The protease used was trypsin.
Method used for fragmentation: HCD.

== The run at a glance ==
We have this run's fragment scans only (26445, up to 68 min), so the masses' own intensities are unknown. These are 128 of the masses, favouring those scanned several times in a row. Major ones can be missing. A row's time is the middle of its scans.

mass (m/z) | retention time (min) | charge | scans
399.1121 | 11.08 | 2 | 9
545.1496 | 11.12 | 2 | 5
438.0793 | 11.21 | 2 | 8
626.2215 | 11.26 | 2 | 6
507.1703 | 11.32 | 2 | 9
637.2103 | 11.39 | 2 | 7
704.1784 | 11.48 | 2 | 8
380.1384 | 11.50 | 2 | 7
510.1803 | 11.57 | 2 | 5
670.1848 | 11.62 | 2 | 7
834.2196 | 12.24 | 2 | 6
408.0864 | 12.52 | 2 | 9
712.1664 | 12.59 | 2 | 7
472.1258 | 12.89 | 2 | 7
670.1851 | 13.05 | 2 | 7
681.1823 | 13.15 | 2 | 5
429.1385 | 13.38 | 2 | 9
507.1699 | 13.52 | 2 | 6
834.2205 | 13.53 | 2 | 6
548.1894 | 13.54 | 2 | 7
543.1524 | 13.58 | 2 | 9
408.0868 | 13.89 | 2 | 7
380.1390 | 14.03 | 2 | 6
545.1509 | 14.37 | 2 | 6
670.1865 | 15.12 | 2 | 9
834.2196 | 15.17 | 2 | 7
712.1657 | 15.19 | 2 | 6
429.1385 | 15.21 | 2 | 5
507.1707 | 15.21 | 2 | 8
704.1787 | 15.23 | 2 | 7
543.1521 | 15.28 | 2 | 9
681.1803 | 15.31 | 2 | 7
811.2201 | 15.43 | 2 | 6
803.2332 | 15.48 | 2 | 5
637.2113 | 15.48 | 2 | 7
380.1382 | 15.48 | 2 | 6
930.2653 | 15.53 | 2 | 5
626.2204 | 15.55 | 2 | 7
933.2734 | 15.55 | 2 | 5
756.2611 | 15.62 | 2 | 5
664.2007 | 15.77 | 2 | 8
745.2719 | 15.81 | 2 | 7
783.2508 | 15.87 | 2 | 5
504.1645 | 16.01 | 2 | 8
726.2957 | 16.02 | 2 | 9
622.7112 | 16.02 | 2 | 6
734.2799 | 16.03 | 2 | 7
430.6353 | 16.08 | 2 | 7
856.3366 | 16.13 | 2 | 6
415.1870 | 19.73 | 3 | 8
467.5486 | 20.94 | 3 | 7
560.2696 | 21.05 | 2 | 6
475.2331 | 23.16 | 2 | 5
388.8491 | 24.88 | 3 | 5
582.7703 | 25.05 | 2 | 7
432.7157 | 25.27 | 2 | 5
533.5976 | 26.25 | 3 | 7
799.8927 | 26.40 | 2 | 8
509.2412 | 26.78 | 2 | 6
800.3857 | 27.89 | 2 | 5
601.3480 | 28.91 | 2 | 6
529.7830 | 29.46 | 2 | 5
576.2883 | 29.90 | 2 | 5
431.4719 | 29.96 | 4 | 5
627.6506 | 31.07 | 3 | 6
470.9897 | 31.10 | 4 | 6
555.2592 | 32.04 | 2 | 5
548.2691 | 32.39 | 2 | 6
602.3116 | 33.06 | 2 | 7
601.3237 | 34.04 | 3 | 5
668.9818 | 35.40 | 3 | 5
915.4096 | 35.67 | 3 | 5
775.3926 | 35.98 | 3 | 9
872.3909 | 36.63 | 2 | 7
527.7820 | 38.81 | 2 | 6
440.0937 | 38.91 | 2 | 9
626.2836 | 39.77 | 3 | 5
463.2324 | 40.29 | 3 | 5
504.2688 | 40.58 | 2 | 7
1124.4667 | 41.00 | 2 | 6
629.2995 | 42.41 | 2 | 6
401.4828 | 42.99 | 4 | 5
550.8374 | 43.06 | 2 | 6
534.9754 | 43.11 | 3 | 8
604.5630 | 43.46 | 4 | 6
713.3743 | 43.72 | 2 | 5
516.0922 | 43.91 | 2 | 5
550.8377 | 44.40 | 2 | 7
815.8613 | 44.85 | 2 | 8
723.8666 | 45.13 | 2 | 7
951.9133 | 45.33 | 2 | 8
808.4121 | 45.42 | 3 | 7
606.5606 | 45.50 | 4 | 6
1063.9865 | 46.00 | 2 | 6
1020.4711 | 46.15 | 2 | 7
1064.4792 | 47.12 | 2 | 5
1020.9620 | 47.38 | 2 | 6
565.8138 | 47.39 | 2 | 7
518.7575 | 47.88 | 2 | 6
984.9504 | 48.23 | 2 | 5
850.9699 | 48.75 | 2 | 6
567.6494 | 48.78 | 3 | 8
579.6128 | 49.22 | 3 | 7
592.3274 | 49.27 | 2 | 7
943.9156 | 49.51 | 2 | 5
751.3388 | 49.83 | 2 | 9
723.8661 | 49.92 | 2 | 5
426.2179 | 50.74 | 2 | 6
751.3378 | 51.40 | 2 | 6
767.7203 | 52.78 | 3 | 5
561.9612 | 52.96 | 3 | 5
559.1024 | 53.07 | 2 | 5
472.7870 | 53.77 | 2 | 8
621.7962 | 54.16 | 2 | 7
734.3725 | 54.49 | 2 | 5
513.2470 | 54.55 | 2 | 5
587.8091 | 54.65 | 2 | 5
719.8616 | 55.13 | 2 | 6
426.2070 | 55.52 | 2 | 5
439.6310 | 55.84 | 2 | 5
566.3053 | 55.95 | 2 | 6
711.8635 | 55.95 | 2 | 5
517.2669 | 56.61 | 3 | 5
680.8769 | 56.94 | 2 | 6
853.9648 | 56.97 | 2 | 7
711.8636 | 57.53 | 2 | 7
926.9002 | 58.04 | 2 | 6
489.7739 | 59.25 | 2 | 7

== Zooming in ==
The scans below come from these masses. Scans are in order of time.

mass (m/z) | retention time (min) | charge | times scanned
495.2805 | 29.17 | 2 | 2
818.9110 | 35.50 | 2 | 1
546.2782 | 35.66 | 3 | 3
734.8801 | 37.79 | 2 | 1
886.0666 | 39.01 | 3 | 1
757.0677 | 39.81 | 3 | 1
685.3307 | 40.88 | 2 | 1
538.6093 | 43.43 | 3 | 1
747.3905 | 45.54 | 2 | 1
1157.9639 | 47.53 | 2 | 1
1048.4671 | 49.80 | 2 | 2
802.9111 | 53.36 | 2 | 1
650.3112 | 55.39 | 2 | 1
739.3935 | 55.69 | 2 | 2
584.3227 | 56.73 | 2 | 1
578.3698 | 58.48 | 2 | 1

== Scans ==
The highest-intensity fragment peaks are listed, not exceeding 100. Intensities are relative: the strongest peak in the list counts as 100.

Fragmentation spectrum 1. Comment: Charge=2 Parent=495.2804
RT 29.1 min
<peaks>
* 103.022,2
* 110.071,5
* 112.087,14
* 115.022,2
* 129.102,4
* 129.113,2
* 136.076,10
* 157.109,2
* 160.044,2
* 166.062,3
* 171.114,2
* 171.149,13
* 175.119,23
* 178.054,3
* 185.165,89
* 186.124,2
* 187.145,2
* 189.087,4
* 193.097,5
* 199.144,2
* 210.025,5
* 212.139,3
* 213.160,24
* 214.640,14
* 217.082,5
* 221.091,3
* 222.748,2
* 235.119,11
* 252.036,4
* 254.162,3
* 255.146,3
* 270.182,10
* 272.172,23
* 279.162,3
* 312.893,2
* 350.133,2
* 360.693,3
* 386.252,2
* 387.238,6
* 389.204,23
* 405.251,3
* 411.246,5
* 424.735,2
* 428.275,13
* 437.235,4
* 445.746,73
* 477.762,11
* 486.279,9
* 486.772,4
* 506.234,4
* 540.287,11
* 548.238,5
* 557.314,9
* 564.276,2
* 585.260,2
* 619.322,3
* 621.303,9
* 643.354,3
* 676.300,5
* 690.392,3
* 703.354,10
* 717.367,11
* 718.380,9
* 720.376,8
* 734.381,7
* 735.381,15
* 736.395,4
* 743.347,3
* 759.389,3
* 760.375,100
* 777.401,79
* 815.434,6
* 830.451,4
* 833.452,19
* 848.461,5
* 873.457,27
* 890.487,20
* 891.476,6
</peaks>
Peak annotations:
- 175.119: y1 +R
- 272.172: y2 +P
- 428.275: y3 +R
- 557.314: y4 +E
- 279.162: y4^2+
- 720.376: y5 +Y
- 360.693: y5^2+
- 777.401: y6 +G
- 389.204: y6^2+
- 890.487: y7 +L
- 445.746: y7^2+
- 213.160: b2 +VL
- 270.182: b3 +G
- 718.380: b6 +YER
- 815.434: b7 +P
- 157.109: y1-H2O
- 254.162: y2-H2O
- 255.146: y2-NH3
- 411.246: y3-NH3
- 540.287: y4-NH3
- 703.354: y5-NH3
- 759.389: y6-H2O
- 760.375: y6-NH3
- 873.457: y7-NH3
- 437.235: y7-NH3^2+
- 185.165: a2
- 690.392: a6
- 486.279: precursor-H2O^2+
- 486.772: precursor-NH3^2+
- 171.114: internal LG
- 193.097: internal GY-CO
- 221.091: internal GY
- 350.133: internal GYE
- 506.234: internal GYER
- 112.087: imm. R-NH3
- 129.113: imm. R
- 136.076: imm. Y
Candidate: VLGYERPR, 0.99

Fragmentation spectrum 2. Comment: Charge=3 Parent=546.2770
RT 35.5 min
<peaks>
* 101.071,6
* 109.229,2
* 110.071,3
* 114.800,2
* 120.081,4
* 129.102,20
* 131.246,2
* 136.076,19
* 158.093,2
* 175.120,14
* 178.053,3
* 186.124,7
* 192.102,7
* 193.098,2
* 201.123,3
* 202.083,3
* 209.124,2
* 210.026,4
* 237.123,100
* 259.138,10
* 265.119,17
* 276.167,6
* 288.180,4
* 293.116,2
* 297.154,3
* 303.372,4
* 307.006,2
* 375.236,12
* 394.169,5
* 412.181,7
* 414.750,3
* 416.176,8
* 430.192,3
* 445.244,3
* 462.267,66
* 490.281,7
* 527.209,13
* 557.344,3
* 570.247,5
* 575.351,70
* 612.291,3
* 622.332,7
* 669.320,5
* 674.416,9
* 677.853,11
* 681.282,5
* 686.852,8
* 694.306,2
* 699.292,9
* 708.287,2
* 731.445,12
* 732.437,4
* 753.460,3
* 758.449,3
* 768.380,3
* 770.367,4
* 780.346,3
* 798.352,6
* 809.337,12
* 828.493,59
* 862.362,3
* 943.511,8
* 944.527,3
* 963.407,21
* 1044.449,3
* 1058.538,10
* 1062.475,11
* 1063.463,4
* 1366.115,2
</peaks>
Peak annotations:
- 175.120: y1 +R
- 276.167: y2 +T
- 375.236: y3 +V
- 462.267: y4 +S
- 575.351: y5 +L
- 288.180: y5^2+
- 674.416: y6 +V
- 731.445: y7 +G
- 828.493: y8 +P
- 414.750: y8^2+
- 943.511: y9 +D
- 1058.538: y10 +D
- 622.332: y12^2+ +GK
- 686.852: y13^2+ +E
- 768.380: y14^2+ +Y
- 265.119: b2 +TY
- 694.306: b6
- 809.337: b7 +D
- 963.407: b9 +PG
- 1062.475: b10 +V
- 158.093: y1-NH3
- 259.138: y2-NH3
- 445.244: y4-NH3
- 557.344: y5-H2O
- 677.853: y13-H2O^2+
- 1044.449: b10-H2O
- 237.123: a2
- 186.124: internal GK
- 201.123: internal LS
- 293.116: internal YE
- 416.176: internal GKDD
- 430.192: internal EGKD
- 136.076: imm. Y
Candidate: TYEGKDDPGVLSVTR, 0.99

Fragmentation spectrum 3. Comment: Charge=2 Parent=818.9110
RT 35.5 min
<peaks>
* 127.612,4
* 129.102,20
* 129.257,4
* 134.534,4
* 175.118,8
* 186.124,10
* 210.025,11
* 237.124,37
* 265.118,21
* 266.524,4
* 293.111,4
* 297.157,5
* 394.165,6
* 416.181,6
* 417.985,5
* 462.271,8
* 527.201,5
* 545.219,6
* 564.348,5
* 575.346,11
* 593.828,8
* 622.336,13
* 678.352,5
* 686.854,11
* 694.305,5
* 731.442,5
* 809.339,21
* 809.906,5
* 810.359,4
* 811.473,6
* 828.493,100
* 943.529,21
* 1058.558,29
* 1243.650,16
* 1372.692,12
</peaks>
Same neutral mass as scan 2, in a different charge state and at about the same time. Recurring here: that scan's y4, y5, y7, y8, y9, y10, y12^2+ and y13^2+.
Peak annotations:
- 175.118: y1 +R
- 462.271: y4 +SVT
- 575.346: y5 +L
- 731.442: y7 +GV
- 828.493: y8 +P
- 943.529: y9 +D
- 1058.558: y10 +D
- 593.828: y11^2+ +K
- 1243.650: y12 +G
- 622.336: y12^2+
- 1372.692: y13 +E
- 686.854: y13^2+
- 265.118: b2 +TY
- 394.165: b3 +E
- 694.305: b6 +GKD
- 809.339: b7 +D
- 811.473: y8-NH3
- 678.352: y13-NH3^2+
- 237.124: a2
- 809.906: precursor-H2O^2+
- 186.124: internal GK
- 293.111: internal YE
- 416.181: internal GKDD
Candidate: TYEGKDDPGVLSVTR, 0.99

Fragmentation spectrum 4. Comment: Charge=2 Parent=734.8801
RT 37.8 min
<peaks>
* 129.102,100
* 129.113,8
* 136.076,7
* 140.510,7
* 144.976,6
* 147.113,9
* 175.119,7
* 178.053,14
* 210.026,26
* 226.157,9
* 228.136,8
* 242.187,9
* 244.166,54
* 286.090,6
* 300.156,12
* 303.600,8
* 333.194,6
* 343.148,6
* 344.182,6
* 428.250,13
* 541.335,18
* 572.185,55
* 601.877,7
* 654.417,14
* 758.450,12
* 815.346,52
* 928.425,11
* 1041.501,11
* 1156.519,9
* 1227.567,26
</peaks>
Peak annotations:
- 147.113: y1 +K
- 244.166: y2 +P
- 815.346: y7
- 928.425: y8 +I
- 1041.501: y9 +L
- 1156.519: y10 +D
- 1227.567: y11 +A
- 242.187: b2 +IK
- 428.250: b4 +AD
- 541.335: b5 +L
- 654.417: b6 +I
- 129.102: y1-H2O
- 226.157: y2-H2O
- 300.156: internal ADL
- 572.185: internal PDEDD
Candidate: IKADLIPDEDDPK, 0.99

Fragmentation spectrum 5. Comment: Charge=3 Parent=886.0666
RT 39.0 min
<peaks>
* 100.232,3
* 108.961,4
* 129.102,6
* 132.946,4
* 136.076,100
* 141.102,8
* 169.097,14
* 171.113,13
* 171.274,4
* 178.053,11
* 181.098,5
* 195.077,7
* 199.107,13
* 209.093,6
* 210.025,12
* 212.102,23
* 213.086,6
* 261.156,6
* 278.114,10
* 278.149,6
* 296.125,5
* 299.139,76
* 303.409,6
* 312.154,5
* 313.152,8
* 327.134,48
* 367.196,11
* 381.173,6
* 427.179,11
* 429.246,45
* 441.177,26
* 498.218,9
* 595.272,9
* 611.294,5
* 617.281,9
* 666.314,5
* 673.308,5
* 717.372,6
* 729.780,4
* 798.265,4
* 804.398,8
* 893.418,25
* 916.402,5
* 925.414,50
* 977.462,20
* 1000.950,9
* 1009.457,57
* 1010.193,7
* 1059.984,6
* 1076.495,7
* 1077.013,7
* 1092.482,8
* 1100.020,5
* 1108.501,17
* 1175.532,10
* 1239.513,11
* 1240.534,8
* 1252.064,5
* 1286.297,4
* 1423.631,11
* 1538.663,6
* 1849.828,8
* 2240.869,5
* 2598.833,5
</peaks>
Peak annotations:
- 261.156: y2 +NK
- 429.246: y4 +PA
- 717.372: y6 +C[+57.0215]K
- 804.398: y7 +S
- 1092.482: y9 +C[+57.0215]Q
- 1239.513: y10 +M[+15.9949]
- 1423.631: y12 +AI
- 1538.663: y13 +D
- 1849.828: y16 +PDV
- 925.414: y16^2+
- 1009.457: y18^2+ +PA
- 1059.984: y19^2+ +T
- 1108.501: y20^2+ +P
- 327.134: b2 +YY
- 441.177: b3 +N
- 129.102: y1-H2O
- 1175.532: y10-CH4SO
- 893.418: y16-CH4SO^2+
- 916.402: y16-H2O^2+
- 977.462: y18-CH4SO^2+
- 1000.950: y18-NH3^2+
- 299.139: a2
- 141.102: internal PA-CO
- 169.097: internal PA
- 171.113: internal PT-CO
- 181.098: internal PT-H2O
- 199.107: internal PT
- 212.102: internal NP
- 213.086: internal PD
- 278.114: internal YN
- 312.154: internal PDV
- 313.152: internal NPT
- 367.196: internal PTPA
- 427.179: internal PDVD
- 498.218: internal PDVDA
- 595.272: internal PAPDVD
- 136.076: imm. Y
Candidate: YYNPTPAPDVDAIM[+15.9949]C[+57.0215]QSC[+57.0215]KPANK, 0.99

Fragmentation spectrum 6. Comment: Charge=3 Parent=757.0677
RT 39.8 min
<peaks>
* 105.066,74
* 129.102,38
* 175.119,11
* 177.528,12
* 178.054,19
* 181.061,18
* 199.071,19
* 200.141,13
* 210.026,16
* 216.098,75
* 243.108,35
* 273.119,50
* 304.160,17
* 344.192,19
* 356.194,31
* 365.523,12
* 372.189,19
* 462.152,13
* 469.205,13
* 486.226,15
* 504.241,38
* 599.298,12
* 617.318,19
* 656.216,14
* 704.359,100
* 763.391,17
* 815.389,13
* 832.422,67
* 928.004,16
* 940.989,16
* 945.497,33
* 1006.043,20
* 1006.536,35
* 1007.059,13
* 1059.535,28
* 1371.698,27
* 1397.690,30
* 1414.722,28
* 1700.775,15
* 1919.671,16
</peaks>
Peak annotations:
- 175.119: y1 +R
- 304.160: y2 +E
- 504.241: y4 +AE
- 617.318: y5 +I
- 704.359: y6 +S
- 832.422: y7 +Q
- 945.497: y8 +L
- 1414.722: y12
- 216.098: b2 +SQ
- 273.119: b3 +G
- 372.189: b4 +V
- 486.226: b5 +N
- 815.389: y7-NH3
- 1397.690: y12-NH3
- 763.391: y13-NH3^2+
- 940.989: y16-NH3^2+
- 199.071: b2-NH3
- 469.205: b5-NH3
- 344.192: a4
- 243.108: internal NQ
- 356.194: internal NQL
Candidate: SQGVNQLKPTRN[+0.9840]LQSIAEER, 0.85

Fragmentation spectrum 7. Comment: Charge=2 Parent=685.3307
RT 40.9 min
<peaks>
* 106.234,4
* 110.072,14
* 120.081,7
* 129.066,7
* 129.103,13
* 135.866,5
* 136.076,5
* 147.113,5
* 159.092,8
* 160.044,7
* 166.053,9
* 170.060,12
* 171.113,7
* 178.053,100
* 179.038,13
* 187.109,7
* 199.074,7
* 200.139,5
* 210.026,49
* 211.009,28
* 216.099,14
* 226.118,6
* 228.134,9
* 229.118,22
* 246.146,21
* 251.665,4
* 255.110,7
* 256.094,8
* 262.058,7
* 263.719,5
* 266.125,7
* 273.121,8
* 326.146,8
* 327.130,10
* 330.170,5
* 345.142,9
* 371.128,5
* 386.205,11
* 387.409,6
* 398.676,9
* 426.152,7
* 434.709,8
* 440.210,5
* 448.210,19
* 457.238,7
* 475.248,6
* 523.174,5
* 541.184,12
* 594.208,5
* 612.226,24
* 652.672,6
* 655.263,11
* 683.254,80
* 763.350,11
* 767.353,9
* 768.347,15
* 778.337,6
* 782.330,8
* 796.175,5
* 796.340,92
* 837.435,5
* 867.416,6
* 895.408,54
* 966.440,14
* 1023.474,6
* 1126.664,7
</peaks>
Peak annotations:
- 246.146: y2 +NL
- 475.248: y5 +AGT
- 129.066: b2 +AG
- 266.125: b3 +H
- 426.152: b4 +C[+57.0215]
- 541.184: b5 +D
- 612.226: b6 +A
- 683.254: b7 +A
- 796.340: b8 +I
- 398.676: b8^2+
- 895.408: b9 +V
- 448.210: b9^2+
- 966.440: b10 +A
- 1023.474: b11 +G
- 228.134: y2-H2O
- 229.118: y2-NH3
- 330.170: y3-NH3
- 386.205: y4-H2O
- 457.238: y5-H2O
- 523.174: b5-H2O
- 594.208: b6-H2O
- 778.337: b8-H2O
- 655.263: a7
- 768.347: a8
- 867.416: a9
- 171.113: internal VA
- 216.099: internal TN
- 255.110: internal GTN-H2O
- 273.121: internal GTN
- 110.072: imm. H
Candidate: AGHC[+57.0215]DAAIVAGTNL, 0.99

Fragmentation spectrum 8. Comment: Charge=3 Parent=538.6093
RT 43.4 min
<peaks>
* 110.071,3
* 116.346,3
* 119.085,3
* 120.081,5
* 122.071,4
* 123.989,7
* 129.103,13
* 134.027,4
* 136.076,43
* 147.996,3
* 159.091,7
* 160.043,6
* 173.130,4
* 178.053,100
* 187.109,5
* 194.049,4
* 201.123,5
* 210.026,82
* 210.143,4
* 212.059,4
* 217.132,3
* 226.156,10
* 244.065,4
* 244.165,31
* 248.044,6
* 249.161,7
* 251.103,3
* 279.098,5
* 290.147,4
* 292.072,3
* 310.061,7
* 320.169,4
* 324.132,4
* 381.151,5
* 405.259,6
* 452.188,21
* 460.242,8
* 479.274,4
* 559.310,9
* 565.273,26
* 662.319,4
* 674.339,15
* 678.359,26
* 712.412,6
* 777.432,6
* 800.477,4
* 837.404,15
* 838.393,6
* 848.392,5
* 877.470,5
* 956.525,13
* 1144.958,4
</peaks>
Peak annotations:
- 244.165: y2 +PK
- 187.109: y3^2+ +E
- 460.242: y4 +S
- 559.310: y5 +V
- 674.339: y6 +D
- 837.404: y7 +Y
- 324.132: b3 +DAH
- 381.151: b4 +G
- 452.188: b5 +A
- 565.273: b6 +I
- 678.359: b7 +L
- 777.432: b8 +V
- 129.103: y1-H2O
- 226.156: y2-H2O
- 110.071: imm. H
- 136.076: imm. Y
Candidate: DAHGAILVYDVSEPK, 0.99

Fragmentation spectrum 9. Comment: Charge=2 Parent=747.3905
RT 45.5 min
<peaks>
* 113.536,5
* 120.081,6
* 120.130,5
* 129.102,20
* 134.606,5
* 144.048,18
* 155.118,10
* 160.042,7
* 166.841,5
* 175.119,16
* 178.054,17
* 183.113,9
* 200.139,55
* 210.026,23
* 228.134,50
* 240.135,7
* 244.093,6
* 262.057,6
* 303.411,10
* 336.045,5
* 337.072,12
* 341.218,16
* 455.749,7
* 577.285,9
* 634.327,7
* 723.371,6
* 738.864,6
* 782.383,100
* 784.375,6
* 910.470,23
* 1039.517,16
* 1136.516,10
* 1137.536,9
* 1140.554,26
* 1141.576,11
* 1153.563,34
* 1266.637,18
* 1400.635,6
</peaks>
Peak annotations:
- 175.119: y1 +R
- 782.383: y6
- 910.470: y7 +K
- 1039.517: y8 +E
- 1153.563: y9 +N
- 577.285: y9^2+
- 1266.637: y10 +L
- 228.134: b2 +NL
- 341.218: b3 +L
- 200.139: a2
- 244.093: internal NE
- 120.081: imm. F
Candidate: NLLNEKPFSFER, 0.99

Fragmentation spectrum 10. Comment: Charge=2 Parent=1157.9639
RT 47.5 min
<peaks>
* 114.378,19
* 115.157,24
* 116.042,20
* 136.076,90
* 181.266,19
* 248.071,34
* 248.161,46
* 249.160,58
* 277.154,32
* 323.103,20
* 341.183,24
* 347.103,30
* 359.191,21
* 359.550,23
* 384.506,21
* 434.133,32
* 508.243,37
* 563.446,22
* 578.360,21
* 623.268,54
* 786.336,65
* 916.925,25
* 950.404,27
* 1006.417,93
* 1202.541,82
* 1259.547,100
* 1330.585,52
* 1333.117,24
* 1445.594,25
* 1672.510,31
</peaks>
Peak annotations:
- 248.161: y2 +TK
- 508.243: y4 +ME
- 623.268: y5 +D
- 786.336: y6 +Y
- 1006.417: y8 +GY
- 1202.541: y10 +PV
- 1259.547: y11 +G
- 1330.585: y12 +A
- 277.154: b2 +YL
- 359.191: y3-H2O
- 249.160: a2
- 248.071: internal SC[+57.0215]
- 347.103: internal C[+57.0215]AD
- 434.133: internal SC[+57.0215]AD
- 136.076: imm. Y
Candidate: YLSC[+57.0215]ADC[+57.0215]DAGPVGYYDMETK, 0.90

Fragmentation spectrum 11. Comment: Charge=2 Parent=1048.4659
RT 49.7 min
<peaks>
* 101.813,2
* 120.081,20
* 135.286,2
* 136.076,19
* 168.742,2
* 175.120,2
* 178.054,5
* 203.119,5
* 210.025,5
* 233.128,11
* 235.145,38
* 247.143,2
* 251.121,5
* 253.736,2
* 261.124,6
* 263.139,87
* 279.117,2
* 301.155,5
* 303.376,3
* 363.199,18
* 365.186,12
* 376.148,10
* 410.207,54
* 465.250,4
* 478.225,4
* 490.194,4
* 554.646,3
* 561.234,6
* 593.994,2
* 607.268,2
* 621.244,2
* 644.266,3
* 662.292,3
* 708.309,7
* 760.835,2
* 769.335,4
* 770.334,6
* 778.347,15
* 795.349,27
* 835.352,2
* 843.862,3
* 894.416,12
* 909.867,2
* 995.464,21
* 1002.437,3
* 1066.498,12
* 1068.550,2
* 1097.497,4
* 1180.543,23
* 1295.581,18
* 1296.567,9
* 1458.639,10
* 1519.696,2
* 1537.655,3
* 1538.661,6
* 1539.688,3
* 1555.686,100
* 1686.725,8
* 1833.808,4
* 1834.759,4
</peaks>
Peak annotations:
- 175.120: y1 +R
- 363.199: y3 +TS
- 478.225: y4 +D
- 607.268: y5 +E
- 708.309: y6 +T
- 795.349: y7 +S
- 894.416: y8 +V
- 995.464: y9 +T
- 1066.498: y10 +A
- 1180.543: y11 +N
- 1295.581: y12 +D
- 1458.639: y13 +Y
- 1555.686: y14 +P
- 778.347: y14^2+
- 1686.725: y15 +M
- 843.862: y15^2+
- 1833.808: y16 +F
- 263.139: b2 +YV
- 410.207: b3 +F
- 1538.661: y14-NH3
- 769.335: y14-H2O^2+
- 835.352: y15-NH3^2+
- 235.145: a2
- 233.128: internal PY-CO
- 247.143: internal VF
- 251.121: internal FM-CO
- 261.124: internal PY
- 279.117: internal FM
- 376.148: internal PYD
- 490.194: internal PYDN
- 561.234: internal PYDNA
- 120.081: imm. F
- 136.076: imm. Y
Candidate: YVFMPYDNATVSTEDTSR, 0.99

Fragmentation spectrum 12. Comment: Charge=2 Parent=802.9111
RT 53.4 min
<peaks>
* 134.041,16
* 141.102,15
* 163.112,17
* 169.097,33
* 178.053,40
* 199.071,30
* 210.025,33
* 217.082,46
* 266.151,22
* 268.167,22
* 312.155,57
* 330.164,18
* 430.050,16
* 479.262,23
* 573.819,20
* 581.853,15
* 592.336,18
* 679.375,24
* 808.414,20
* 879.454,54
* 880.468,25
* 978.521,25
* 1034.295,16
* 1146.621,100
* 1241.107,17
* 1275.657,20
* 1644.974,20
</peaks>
Peak annotations:
- 479.262: y4
- 592.336: y5 +L
- 679.375: y6 +S
- 808.414: y7 +E
- 879.454: y8 +A
- 978.521: y9 +V
- 1146.621: y11 +PA
- 573.819: y11^2+
- 1275.657: y12 +E
- 217.082: b2 +ES
- 330.164: b3 +I
- 199.071: b2-H2O
- 312.155: b3-H2O
- 141.102: internal PA-CO
- 169.097: internal PA
- 268.167: internal PAV
Candidate: ESIEPAVAESLANFK, 0.99

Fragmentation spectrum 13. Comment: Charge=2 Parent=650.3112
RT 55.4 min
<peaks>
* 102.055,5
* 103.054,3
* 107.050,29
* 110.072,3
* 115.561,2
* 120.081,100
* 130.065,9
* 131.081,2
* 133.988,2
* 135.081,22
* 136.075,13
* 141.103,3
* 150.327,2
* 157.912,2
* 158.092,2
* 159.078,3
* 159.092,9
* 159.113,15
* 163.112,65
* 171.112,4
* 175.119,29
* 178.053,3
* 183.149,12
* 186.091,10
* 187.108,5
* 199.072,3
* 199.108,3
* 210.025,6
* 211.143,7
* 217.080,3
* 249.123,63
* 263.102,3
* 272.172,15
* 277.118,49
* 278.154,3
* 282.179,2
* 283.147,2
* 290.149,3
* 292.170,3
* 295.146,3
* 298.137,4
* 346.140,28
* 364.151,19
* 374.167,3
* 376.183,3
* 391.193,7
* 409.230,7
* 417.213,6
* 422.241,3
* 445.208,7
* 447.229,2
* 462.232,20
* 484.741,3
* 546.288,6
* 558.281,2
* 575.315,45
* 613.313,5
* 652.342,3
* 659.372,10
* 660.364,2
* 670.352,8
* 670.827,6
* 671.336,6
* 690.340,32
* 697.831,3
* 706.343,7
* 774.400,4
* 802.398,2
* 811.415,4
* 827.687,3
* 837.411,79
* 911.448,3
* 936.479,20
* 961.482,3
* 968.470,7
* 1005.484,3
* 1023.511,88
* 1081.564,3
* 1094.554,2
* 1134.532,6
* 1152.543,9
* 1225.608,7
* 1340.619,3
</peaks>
Peak annotations:
- 175.119: y1 +R
- 290.149: y2 +D
- 391.193: y3 +T
- 462.232: y4 +A
- 575.315: y5 +L
- 690.340: y6 +D
- 837.411: y7 +F
- 936.479: y8 +V
- 1023.511: y9 +S
- 1152.543: y10 +E
- 277.118: b2 +FE
- 364.151: b3 +S
- 158.092: y1-NH3
- 374.167: y3-NH3
- 1134.532: y10-H2O
- 346.140: b3-H2O
- 445.208: b4-H2O
- 249.123: a2
- 159.113: internal SV-CO
- 187.108: internal SV
- 199.072: internal ES-H2O
- 217.080: internal ES
- 263.102: internal FD
- 102.055: imm. E
- 120.081: imm. F
Candidate: FESVFDLATDR, 0.99

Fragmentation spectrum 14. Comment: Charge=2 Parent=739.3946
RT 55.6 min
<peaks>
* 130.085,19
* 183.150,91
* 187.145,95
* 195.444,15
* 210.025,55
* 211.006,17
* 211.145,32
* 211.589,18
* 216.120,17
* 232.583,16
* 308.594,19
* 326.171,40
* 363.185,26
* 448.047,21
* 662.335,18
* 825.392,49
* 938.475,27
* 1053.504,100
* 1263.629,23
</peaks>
Peak annotations:
- 363.185: y3 +TDK
- 662.335: y6 +EGI
- 825.392: y7 +Y
- 938.475: y8 +I
- 1053.504: y9 +D
- 1263.629: y11 +PI
- 130.085: y1-NH3
- 187.145: a2
- 183.150: internal LP-CO
- 211.145: internal LP
- 326.171: internal PID
Candidate: TLPIDIYEGITDK, 0.99

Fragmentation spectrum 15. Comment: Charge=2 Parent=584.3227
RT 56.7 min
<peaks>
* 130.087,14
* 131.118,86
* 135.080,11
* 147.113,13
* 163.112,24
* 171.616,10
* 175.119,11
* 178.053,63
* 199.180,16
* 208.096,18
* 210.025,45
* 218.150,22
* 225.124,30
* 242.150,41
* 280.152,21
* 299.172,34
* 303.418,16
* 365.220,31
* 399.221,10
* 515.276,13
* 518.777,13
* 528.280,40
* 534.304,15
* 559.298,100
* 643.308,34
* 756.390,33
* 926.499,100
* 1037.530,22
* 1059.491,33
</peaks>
Peak annotations:
- 147.113: y1 +K
- 218.150: y2 +A
- 365.220: y3 +F
- 528.280: y4 +Y
- 643.308: y5 +D
- 756.390: y6 +L
- 926.499: y8 +GL
- 242.150: b2 +LQ
- 299.172: b3 +G
- 130.087: y1-NH3
- 1037.530: y9-NH3
- 518.777: y9-H2O^2+
- 225.124: b2-NH3
Candidate: LQGLLDYFAK, 0.99

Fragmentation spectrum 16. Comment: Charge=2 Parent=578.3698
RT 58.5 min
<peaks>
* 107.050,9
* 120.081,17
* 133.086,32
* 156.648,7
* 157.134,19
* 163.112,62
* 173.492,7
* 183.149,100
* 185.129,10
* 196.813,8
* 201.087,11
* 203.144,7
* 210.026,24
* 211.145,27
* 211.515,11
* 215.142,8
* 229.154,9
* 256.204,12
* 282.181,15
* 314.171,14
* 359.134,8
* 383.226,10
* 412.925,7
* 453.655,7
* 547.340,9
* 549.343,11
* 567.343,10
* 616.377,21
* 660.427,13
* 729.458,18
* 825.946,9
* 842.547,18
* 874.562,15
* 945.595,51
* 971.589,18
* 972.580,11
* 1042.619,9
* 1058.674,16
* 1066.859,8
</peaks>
Peak annotations:
- 547.340: y5
- 660.427: y6 +L
- 874.562: y8 +TI
- 945.595: y9 +A
- 1058.674: y10 +I
- 211.145: b2 +PI
- 282.181: b3 +A
- 383.226: b4 +T
- 183.149: a2
Candidate: PIATILSVLTK, 0.99

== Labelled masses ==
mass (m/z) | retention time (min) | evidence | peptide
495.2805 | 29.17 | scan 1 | VLGYERPR
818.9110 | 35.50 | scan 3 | TYEGKDDPGVLSVTR
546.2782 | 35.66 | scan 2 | TYEGKDDPGVLSVTR
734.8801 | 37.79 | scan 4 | IKADLIPDEDDPK
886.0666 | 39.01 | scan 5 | YYNPTPAPDVDAIM[+15.9949]C[+57.0215]QSC[+57.0215]KPANK
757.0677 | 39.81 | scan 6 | SQGVNQLKPTRN[+0.9840]LQSIAEER
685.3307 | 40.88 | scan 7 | AGHC[+57.0215]DAAIVAGTNL
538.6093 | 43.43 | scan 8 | DAHGAILVYDVSEPK
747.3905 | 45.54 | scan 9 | NLLNEKPFSFER
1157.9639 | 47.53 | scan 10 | YLSC[+57.0215]ADC[+57.0215]DAGPVGYYDMETK
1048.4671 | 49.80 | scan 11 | YVFMPYDNATVSTEDTSR
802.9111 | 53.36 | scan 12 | ESIEPAVAESLANFK
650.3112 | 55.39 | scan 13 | FESVFDLATDR
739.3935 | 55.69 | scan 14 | TLPIDIYEGITDK
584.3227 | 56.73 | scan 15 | LQGLLDYFAK
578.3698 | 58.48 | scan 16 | PIATILSVLTK